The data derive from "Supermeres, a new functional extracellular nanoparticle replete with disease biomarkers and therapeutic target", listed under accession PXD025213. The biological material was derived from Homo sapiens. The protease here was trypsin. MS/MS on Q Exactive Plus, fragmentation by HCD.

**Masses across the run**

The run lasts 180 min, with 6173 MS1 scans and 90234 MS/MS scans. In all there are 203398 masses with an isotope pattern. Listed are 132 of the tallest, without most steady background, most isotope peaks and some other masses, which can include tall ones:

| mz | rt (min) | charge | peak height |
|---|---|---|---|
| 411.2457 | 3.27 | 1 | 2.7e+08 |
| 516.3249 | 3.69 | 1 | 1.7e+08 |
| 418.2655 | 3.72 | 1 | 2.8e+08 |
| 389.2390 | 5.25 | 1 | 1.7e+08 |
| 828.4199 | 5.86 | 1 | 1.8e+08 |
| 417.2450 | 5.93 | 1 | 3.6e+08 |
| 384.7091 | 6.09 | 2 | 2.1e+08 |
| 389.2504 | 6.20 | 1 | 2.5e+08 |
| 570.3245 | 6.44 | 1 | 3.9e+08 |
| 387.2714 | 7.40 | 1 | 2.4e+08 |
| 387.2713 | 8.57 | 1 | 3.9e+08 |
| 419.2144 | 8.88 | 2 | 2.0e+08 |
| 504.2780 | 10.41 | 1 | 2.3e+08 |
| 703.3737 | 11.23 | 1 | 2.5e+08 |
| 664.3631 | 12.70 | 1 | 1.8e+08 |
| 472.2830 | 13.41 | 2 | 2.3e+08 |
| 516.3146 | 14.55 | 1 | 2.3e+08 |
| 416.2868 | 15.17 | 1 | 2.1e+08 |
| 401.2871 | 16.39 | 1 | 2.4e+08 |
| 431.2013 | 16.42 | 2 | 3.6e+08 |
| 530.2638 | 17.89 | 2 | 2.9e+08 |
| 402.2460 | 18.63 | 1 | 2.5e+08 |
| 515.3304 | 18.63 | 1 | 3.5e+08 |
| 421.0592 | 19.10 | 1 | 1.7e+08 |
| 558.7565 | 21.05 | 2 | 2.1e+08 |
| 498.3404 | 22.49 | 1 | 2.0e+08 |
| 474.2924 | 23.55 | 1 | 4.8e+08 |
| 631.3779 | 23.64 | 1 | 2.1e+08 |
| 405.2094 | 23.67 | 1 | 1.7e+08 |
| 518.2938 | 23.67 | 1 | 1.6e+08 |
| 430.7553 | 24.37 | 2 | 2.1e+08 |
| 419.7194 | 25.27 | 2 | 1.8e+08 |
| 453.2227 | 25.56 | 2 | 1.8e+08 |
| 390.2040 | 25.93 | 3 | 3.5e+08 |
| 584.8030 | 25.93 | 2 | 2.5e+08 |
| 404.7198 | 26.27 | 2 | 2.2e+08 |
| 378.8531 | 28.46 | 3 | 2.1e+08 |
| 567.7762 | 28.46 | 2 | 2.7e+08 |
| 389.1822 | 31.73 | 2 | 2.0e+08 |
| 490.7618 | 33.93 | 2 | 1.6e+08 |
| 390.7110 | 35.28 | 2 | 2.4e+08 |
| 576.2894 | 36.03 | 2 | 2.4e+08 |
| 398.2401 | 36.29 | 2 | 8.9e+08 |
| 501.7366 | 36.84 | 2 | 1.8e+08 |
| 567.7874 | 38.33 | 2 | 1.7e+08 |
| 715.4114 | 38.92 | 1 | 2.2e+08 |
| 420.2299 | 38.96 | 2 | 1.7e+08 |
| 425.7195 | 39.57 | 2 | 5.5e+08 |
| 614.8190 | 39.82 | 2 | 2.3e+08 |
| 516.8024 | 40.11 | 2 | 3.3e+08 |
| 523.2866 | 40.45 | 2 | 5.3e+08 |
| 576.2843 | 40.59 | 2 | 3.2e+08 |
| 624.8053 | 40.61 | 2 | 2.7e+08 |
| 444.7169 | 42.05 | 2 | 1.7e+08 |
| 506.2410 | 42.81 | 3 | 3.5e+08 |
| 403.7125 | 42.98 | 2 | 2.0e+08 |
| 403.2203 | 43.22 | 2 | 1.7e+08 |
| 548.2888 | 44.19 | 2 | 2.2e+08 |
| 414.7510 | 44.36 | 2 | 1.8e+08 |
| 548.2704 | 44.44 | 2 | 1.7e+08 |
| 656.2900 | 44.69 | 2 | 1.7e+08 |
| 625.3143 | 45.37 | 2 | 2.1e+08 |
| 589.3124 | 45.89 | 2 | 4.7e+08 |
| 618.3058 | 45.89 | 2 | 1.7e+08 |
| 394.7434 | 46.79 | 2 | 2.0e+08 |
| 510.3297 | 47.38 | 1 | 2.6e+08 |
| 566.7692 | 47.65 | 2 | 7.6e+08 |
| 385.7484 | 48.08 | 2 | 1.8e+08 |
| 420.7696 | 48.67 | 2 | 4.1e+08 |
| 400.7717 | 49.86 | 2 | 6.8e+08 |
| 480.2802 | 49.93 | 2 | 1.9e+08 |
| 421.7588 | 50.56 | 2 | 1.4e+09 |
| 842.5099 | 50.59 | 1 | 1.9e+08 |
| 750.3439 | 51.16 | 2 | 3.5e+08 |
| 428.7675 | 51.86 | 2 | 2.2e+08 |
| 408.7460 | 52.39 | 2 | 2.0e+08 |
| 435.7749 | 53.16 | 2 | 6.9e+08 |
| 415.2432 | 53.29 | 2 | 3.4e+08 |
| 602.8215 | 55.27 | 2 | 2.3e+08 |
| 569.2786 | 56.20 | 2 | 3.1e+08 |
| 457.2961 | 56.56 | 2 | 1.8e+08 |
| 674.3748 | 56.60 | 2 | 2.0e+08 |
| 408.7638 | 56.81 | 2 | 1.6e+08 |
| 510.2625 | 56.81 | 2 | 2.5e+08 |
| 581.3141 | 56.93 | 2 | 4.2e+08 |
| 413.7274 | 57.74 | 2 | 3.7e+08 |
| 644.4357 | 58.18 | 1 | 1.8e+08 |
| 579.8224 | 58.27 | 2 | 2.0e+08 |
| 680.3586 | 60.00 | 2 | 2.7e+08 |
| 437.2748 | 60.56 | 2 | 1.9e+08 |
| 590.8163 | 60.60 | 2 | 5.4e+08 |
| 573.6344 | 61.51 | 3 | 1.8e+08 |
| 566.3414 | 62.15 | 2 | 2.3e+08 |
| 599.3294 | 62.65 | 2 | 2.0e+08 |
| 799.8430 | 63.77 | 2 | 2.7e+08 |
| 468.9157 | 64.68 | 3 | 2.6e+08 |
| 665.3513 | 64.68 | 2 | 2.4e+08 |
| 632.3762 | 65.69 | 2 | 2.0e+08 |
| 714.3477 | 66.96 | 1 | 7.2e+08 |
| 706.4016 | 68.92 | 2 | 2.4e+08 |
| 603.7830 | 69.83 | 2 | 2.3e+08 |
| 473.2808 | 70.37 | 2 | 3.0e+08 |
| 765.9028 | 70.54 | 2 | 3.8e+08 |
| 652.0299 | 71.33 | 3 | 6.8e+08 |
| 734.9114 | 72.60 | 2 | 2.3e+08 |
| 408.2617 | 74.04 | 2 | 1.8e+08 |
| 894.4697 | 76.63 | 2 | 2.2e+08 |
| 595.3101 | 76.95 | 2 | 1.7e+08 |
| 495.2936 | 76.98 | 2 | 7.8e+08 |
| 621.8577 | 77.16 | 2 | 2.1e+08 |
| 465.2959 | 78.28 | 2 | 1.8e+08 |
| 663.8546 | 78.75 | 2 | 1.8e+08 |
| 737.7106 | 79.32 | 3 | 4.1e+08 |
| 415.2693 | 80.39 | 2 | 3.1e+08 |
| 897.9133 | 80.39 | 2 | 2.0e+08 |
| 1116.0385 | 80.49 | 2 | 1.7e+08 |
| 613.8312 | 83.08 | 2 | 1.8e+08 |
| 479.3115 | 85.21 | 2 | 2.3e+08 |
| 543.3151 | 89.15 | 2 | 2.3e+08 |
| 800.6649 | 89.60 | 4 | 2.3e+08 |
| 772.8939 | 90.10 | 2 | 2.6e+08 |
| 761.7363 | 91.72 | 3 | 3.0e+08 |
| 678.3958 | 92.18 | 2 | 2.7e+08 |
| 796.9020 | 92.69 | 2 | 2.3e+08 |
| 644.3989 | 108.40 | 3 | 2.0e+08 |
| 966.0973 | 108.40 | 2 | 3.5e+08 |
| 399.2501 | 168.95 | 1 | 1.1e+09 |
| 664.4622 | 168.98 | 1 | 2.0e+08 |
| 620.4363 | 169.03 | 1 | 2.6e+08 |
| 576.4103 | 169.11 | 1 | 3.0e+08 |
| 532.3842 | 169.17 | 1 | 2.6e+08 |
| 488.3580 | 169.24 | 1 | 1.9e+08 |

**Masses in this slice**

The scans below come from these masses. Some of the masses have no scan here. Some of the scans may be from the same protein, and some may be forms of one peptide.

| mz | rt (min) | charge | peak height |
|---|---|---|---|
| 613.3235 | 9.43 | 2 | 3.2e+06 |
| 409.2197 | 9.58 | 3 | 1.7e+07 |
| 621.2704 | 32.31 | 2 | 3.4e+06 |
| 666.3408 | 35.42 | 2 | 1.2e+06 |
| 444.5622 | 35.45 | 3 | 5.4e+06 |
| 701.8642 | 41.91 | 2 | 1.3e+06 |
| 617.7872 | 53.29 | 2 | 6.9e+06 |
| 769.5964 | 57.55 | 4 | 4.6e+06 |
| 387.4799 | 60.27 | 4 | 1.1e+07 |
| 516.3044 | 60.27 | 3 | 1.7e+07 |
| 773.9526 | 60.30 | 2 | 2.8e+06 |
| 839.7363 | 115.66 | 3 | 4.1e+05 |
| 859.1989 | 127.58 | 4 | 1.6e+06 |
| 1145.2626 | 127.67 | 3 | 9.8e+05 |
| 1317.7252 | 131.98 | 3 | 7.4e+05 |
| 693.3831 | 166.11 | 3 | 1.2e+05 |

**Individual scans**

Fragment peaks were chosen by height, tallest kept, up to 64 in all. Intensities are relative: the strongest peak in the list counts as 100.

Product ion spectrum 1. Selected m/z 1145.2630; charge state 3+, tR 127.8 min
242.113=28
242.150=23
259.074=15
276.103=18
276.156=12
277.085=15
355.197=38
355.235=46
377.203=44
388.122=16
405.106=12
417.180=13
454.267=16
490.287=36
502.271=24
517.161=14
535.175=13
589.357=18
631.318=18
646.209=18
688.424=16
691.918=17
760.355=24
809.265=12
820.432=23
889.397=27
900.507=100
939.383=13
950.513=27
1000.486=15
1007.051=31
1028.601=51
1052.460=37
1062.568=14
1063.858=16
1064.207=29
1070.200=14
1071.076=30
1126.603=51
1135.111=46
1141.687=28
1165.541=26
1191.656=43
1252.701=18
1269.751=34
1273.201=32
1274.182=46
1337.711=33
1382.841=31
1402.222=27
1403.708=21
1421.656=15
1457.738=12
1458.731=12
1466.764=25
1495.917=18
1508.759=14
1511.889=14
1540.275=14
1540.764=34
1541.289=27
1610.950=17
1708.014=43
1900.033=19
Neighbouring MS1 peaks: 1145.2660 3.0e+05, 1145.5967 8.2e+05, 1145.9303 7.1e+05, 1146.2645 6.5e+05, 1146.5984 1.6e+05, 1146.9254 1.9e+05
Sequence: ILQM[Oxidation]EEEYIQQLC[Carbamidomethyl]EDIIQLKPDVVITEK [firm, 99%]
From: T-complex protein 1 subunit gamma (CCT3, P49368)
Fragment ions: y2 276.156, y3 377.203, y4 490.287, y5 589.357, y6 688.424, y8 900.507, y9 1028.601, y10 1141.687, y11 1269.751, y12 1382.841, y12^2 691.918, y13 1495.917, y14 1610.950, y16 1900.033, y16^2 950.513, y17^2 1007.051, y18^2 1071.076, y19^2 1135.111, y20^2 1191.656, y21^2 1273.201, y22^2 1337.711, y23^2 1402.222, y24^2 1466.764, y25^2 1540.275, b3 355.235, b4 502.271, b5 631.318, b6 760.355, b7 889.397, b8 1052.460, b9 1165.541, b11 1421.656, y11-17 1252.701, y18-17^2 1062.568, y19-17^2 1126.603, y24-18^2 1457.738, LQ internal 242.150, M[Oxidation]E-18 internal 259.074, QM[Oxidation] internal 276.103, M[Oxidation]E internal 277.085, C[Carbamidomethyl]ED internal 405.106, LKPD internal 454.267, M[Oxidation]EEE internal 535.175, y25^2 13C 1540.764

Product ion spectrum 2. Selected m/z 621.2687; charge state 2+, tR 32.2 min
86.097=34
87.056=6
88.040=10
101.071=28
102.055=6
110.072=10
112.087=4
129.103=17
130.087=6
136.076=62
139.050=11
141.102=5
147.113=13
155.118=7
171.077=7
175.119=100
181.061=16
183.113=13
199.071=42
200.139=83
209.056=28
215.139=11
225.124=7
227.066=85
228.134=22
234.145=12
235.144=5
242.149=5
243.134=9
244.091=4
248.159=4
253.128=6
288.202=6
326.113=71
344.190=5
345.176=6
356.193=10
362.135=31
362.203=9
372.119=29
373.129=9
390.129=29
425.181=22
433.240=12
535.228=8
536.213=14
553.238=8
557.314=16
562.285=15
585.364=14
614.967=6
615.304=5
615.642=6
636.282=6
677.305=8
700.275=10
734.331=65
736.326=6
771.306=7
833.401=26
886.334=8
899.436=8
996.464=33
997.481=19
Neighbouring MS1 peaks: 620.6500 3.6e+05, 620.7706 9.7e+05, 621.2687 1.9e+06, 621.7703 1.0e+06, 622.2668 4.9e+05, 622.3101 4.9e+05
Sequence: NLQDAM[Oxidation]QVC[Trioxidation]R [good, 90%]
From: T-complex protein 1 subunit gamma (CCT3, P49368)
Fragment ions: y1 175.119, y2 326.113, y3 425.181, y4 553.238, y5 700.275, y6 771.306, y7 886.334, b2 228.134, b3 356.193, y4-18 535.228, y4-17 536.213, a1 87.056, a2 200.139, immonium L/I 86.097, immonium D 88.040, immonium Q 101.071, immonium R-17 112.087

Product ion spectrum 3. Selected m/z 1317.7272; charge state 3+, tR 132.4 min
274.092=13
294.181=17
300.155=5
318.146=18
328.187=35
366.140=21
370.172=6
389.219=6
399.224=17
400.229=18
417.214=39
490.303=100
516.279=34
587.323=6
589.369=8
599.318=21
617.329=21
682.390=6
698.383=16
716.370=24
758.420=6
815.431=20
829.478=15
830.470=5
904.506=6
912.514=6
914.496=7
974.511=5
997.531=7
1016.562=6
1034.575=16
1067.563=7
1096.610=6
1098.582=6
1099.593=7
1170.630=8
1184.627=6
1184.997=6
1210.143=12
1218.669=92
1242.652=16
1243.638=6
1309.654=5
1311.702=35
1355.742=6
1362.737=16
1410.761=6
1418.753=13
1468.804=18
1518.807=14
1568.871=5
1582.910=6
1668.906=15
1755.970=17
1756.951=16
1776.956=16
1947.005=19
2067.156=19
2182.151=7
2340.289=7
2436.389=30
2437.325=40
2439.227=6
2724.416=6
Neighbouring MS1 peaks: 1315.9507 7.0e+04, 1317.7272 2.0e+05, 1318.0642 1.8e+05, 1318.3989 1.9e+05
Sequence: VEVAPGYVVTVLTWPGTN[Deamidated]PTLSSILLNSHTDVVPVFK [tentative, 50%]; or VEVAPGYVVTVLTWPGTNPTLSSILLNSHTDVVPVFK isolated at M+1 [speculative, 25%]
From: Aminoacylase-1 (ACY1, Q03154), if the peptide is right
Fragment ions (first sequence): y2 294.181, y4 490.303, y5 589.369, y8 904.506, y11 1242.652, y12 1355.742, y13 1468.804, y16 1755.970, y19 2067.156, y20 2182.151, y22 2340.289, y22^2 1170.630, y23 2437.325, y25 2724.416, y25^2 1362.737, y29^2 1568.871, y33^2 1776.956, b3 328.187, b4 399.224, b7 716.370, b8 815.431, b9 914.496, b16 1668.906, y23-18^2 1210.143, y26-17^2 1410.761, b10-18 997.531, b11-18 1096.610, precursor-18^3 1311.702, EVA internal 300.155, PGY internal 318.146, PGYV internal 417.214, PGYVV internal 516.279, PGYVVT internal 617.329

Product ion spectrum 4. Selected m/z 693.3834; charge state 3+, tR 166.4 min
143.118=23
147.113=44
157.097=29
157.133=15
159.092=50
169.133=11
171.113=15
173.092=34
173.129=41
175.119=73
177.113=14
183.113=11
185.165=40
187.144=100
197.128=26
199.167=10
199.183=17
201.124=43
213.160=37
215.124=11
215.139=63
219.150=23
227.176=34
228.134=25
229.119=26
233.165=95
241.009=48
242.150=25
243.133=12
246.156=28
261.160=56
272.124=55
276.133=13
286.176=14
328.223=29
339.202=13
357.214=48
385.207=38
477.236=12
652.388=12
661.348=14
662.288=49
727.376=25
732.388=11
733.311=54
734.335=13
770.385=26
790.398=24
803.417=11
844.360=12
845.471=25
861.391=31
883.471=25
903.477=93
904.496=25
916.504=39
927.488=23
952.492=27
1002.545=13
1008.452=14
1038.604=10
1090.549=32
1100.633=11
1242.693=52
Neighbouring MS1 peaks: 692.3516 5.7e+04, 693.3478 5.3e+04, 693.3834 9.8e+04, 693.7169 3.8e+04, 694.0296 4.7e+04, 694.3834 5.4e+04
Sequence: TLLLTSSATVYSIHISEGGK isolated at M+1 [good, 90%]
From: Cell migration-inducing and hyaluronan-binding protein (CEMIP, Q8WUJ3)
Fragment ions: y1 147.113, y3 261.160, y5 477.236, y7 727.376, y9 927.488, y10 1090.549, b2 215.139, b3 328.223, b2-18 197.128, a2 187.144

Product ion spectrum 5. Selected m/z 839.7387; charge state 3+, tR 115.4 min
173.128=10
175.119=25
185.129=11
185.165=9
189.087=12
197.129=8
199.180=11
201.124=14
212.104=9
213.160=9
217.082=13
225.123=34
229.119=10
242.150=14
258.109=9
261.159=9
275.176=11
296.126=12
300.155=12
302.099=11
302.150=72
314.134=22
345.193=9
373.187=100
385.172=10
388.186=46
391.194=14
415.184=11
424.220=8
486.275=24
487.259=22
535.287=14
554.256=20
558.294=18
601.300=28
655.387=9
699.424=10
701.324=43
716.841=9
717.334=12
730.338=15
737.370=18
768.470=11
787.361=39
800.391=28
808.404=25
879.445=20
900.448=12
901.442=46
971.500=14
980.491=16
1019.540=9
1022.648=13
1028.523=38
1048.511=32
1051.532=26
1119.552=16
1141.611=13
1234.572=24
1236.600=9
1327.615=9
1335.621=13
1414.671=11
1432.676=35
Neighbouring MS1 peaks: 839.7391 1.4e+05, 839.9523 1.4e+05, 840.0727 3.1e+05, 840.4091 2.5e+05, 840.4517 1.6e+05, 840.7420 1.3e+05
Sequence: [Delta:H(2)C(2)]-AGFALDEGIANPTDAFTVFYSER [good, 90%]
From: Aminoacylase-1 (ACY1, Q03154)
Fragment ions: y1 175.119, y3 391.194, y4 554.256, y5 701.324, y6 800.391, y7 901.442, y8 1048.511, y9 1119.552, y10 1234.572, y11 1335.621, y12 1432.676, y12^2 716.841, b3 302.150, b4 373.187, b5 486.275, b6 601.300, b7 730.338, b8 787.361, b9 900.448, y12-18 1414.671, a4 345.193, TV-28 internal 173.128, AL internal 185.129, TD-28 internal 189.087, TV internal 201.124, NP internal 212.104, TD internal 217.082, LD internal 229.119, GIA internal 242.150, PTD-18 internal 296.126, ALD internal 300.155, DEG internal 302.099, PTD internal 314.134, PTDA internal 385.172, LDEG internal 415.184

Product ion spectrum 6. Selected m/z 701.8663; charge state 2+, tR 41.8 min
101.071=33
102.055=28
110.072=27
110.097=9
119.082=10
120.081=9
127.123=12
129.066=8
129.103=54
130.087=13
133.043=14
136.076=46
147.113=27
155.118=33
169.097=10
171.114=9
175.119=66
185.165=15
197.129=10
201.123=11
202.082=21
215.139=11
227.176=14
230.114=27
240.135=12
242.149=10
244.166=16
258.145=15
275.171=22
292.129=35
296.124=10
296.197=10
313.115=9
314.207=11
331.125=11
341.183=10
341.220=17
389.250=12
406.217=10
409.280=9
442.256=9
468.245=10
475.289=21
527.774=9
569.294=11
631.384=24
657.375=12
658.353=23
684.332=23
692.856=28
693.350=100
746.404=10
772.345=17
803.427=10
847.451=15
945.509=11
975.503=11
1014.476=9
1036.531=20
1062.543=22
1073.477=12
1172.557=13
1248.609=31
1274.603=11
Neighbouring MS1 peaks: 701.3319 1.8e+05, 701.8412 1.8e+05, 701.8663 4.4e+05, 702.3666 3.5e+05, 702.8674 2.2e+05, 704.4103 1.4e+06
Sequence: [Delta:H(2)C(2)]-KGESQTDIEITR [tentative, 60%]
From: T-complex protein 1 subunit gamma (CCT3, P49368), if the peptide is right
Fragment ions: y1 175.119, y3 389.250, y5 631.384, y6 746.404, y7 847.451, y8 975.503, y9 1062.543, y11 1248.609, b1 155.118, b3 341.183, b7 772.345, b9 1014.476, a1 127.123, precursor-18^2 692.856, precursor-17^2 693.350, immonium Q 101.071, immonium E 102.055

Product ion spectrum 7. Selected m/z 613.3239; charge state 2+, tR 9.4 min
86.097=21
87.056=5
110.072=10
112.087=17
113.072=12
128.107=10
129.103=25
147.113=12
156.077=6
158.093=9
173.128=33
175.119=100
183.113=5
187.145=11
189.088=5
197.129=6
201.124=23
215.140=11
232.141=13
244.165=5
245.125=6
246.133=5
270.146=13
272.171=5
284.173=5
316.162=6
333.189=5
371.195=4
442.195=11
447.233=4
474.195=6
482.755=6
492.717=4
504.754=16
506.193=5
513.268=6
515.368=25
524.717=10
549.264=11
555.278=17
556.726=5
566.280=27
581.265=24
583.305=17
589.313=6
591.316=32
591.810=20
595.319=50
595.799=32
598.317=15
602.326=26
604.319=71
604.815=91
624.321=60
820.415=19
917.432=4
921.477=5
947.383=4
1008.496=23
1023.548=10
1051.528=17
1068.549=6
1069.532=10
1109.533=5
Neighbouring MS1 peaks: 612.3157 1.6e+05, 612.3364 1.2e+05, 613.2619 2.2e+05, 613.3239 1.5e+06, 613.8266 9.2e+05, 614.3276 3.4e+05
Sequence: VTSTGRPGHASR [good, 90%]
From: Aminoacylase-1 (ACY1, Q03154)
Fragment ions: y1 175.119, y3 333.189, y6 624.321, y10^2 513.268, b2 201.124, b6 602.326, b9^2 447.233, b10^2 482.755, b11 1051.528, y1-17 158.093, y2-17 245.125, y3-17 316.162, y8-17 820.415, y10-17 1008.496, y10-17^2 504.754, y11-17^2 555.278, b2-18 183.113, b3-18 270.146, b4-18 371.195, a2 173.128, precursor-18^2 604.319, precursor-17^2 604.815, TS internal 189.088, immonium H 110.072, immonium R-17 112.087

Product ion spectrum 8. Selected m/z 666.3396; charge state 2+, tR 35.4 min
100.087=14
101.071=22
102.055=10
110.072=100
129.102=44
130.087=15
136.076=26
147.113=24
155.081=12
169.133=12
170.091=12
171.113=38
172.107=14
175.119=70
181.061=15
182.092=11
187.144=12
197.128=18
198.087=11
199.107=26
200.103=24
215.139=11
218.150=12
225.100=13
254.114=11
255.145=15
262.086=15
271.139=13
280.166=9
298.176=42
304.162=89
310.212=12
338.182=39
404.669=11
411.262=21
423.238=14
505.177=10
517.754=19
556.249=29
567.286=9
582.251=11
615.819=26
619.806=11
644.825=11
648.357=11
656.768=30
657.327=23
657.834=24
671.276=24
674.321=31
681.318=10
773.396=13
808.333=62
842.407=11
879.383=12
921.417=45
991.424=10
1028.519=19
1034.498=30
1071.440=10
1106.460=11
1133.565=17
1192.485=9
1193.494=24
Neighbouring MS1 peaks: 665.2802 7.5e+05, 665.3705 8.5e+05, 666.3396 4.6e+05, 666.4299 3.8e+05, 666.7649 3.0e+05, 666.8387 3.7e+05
Sequence: TPVLLHDHDER [firm, 99%]
From: Aminoacylase-1 (ACY1, Q03154)
Fragment ions: y1 175.119, y2 304.162, y4 556.249, y5 671.276, y6 808.333, y6^2 404.669, y7 921.417, y8 1034.498, y8^2 517.754, y9 1133.565, y9^2 567.286, y10^2 615.819, b2 199.107, b3 298.176, b4 411.262, b9 1028.519, b3-18 280.166, a2 171.113, precursor-18^2 657.327, precursor-17^2 657.834, PV-28 internal 169.133, PV internal 197.128, PVL internal 310.212, HDHD internal 505.177, immonium E 102.055, immonium H 110.072

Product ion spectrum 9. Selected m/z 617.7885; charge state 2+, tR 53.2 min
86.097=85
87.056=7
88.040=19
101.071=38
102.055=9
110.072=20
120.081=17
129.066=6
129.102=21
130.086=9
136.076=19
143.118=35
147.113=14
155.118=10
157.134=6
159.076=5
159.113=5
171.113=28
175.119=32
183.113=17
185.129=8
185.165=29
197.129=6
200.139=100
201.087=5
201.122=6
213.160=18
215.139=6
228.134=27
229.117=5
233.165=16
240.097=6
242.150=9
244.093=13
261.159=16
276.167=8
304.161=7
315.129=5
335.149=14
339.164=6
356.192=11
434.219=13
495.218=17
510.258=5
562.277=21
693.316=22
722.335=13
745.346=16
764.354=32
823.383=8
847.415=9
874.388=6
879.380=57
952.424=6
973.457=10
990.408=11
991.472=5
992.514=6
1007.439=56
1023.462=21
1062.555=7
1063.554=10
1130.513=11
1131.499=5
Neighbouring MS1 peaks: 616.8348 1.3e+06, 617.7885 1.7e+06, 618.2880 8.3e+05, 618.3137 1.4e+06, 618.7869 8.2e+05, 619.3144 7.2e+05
Compared with scan 2, the neutral mass is about 6.96 Da lighter. Recurring here: scan 2's b2, b3 and y1. Moved by the same mass: that scan's y5 to 693.316, y6 to 764.354, y7 to 879.380.
Sequence: NLQDAMQVC[Carbamidomethyl]R [firm, 99%]
From: T-complex protein 1 subunit gamma (CCT3, P49368)
Fragment ions: y1 175.119, y2 335.149, y3 434.219, y4 562.277, y5 693.316, y6 764.354, y7 879.380, y8 1007.439, b2 228.134, b3 356.192, y8-17 990.408, y8-18^2 495.218, b3-17 339.164, a1 87.056, a2 200.139, LQ internal 242.150, QD internal 244.093, QDA internal 315.129, immonium L/I 86.097, immonium D 88.040, immonium Q 101.071
Probably co-isolated: VLAETPDSFEK [z=2] - y1 147.113, b2 213.160, y4 510.258, y6 722.335, y7 823.383, y8 952.424, y9 1023.462

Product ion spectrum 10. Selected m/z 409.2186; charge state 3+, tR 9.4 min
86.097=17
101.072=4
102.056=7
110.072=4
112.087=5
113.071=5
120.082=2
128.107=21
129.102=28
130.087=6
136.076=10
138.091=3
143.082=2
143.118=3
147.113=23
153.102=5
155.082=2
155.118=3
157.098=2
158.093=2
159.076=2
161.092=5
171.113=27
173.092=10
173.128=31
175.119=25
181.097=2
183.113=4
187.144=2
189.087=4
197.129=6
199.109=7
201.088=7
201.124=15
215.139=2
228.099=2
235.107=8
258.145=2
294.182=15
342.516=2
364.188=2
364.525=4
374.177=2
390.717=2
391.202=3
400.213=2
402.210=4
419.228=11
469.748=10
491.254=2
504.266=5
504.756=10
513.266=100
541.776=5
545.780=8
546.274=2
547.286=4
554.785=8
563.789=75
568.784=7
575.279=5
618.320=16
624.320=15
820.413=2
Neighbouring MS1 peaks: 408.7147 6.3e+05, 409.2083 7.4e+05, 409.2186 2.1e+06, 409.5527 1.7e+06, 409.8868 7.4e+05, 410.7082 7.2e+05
The same neutral mass as scan 7, at another charge and at about the same time. Recurring here: that scan's b2, y1, y6 and y10^2.
Sequence: VTSTGRPGHASR [firm, 99%]
From: Aminoacylase-1 (ACY1, Q03154)
Fragment ions: y1 175.119, y6 624.320, y7^2 390.717, y8^2 419.228, y9^2 469.748, y10^2 513.266, y10^3 342.516, y11^2 563.789, b2 201.124, y1-17 158.093, y8-17 820.413, y10-18^2 504.266, y10-17^2 504.756, y11-18^2 554.785, b2-18 183.113, a2 173.128, PG internal 155.082, TG internal 159.076, TS-28 internal 161.092, TS internal 189.087, STGR internal 402.210, immonium H 110.072, immonium R-17 112.087

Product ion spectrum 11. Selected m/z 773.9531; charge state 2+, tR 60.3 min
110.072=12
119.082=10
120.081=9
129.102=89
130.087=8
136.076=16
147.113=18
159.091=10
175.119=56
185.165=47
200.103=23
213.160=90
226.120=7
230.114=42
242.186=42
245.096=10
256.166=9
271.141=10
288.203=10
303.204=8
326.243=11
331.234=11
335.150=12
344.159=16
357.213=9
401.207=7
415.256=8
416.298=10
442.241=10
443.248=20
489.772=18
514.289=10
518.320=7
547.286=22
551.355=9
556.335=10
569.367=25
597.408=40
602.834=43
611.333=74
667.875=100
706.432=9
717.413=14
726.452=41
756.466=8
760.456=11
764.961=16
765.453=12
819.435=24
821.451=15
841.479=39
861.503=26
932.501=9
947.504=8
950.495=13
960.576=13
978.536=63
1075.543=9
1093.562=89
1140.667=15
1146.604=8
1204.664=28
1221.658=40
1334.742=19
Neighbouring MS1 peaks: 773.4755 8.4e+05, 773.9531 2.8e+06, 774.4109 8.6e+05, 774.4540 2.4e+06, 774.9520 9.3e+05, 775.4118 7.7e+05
Sequence: LVIKDHDEPIVLR [firm, 99%]
From: Cell migration-inducing and hyaluronan-binding protein (CEMIP, Q8WUJ3)
Fragment ions: y1 175.119, y2 288.203, y5 597.408, y6 726.452, y7 841.479, y8 978.536, y8^2 489.772, y9 1093.562, y9^2 547.286, y10 1221.658, y10^2 611.333, y11 1334.742, y11^2 667.875, y12^2 717.413, b2 213.160, b3 326.243, b5 569.367, b7 821.451, b8 950.495, b5-18 551.355, a2 185.165, IK internal 242.186, IKD internal 357.213, immonium H 110.072
Probably co-isolated: TQNPM[Oxidation]VTGTSVLGVK [z=2] - y1 147.113, b2 230.114, y3 303.204, b3 344.159, y8 760.456, y9 861.503, y10 960.576, y12 1204.664

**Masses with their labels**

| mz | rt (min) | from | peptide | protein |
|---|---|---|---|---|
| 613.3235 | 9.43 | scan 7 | VTSTGRPGHASR | ACY1 |
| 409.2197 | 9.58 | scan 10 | VTSTGRPGHASR | ACY1 |
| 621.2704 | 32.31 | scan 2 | NLQDAM[Oxidation]QVC[Trioxidation]R | CCT3 |
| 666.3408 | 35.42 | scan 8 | TPVLLHDHDER | ACY1 |
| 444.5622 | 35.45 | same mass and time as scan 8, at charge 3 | TPVLLHDHDER | ACY1 |
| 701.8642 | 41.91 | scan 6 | [Delta:H(2)C(2)]-KGESQTDIEITR (uncertain) | CCT3, if the peptide is right |
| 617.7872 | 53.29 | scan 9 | NLQDAMQVC[Carbamidomethyl]R | CCT3 |
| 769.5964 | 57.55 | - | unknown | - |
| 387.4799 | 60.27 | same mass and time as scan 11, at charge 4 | LVIKDHDEPIVLR | CEMIP |
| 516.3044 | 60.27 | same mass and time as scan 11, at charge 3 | LVIKDHDEPIVLR | CEMIP |
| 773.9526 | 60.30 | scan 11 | LVIKDHDEPIVLR | CEMIP |
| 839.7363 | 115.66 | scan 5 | [Delta:H(2)C(2)]-AGFALDEGIANPTDAFTVFYSER | ACY1 |
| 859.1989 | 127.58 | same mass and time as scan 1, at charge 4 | ILQM[Oxidation]EEEYIQQLC[Carbamidomethyl]EDIIQLKPDVVITEK | CCT3 |
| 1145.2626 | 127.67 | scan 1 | ILQM[Oxidation]EEEYIQQLC[Carbamidomethyl]EDIIQLKPDVVITEK | CCT3 |
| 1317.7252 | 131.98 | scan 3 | VEVAPGYVVTVLTWPGTN[Deamidated]PTLSSILLNSHTDVVPVFK (only a guess) | ACY1, if the peptide is right |
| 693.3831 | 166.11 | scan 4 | TLLLTSSATVYSIHISEGGK isolated at M+1 | CEMIP |

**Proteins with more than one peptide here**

- Scans 1, 2 and 9: 2 peptides of T-complex protein 1 subunit gamma (CCT3, P49368). These scans cover residues 267-294 and 390-399 of its 545 residues. Scan 6 may belong here too.
- Scans 4 and 11: 2 peptides of Cell migration-inducing and hyaluronan-binding protein (CEMIP, Q8WUJ3). These scans cover residues 63-95 of its 1361 residues.
- Scans 5, 7, 8 and 10: 3 peptides of Aminoacylase-1 (ACY1, Q03154). These scans cover residues 169-191, 198-209 and 368-378 of its 408 residues. Scan 3 may belong here too.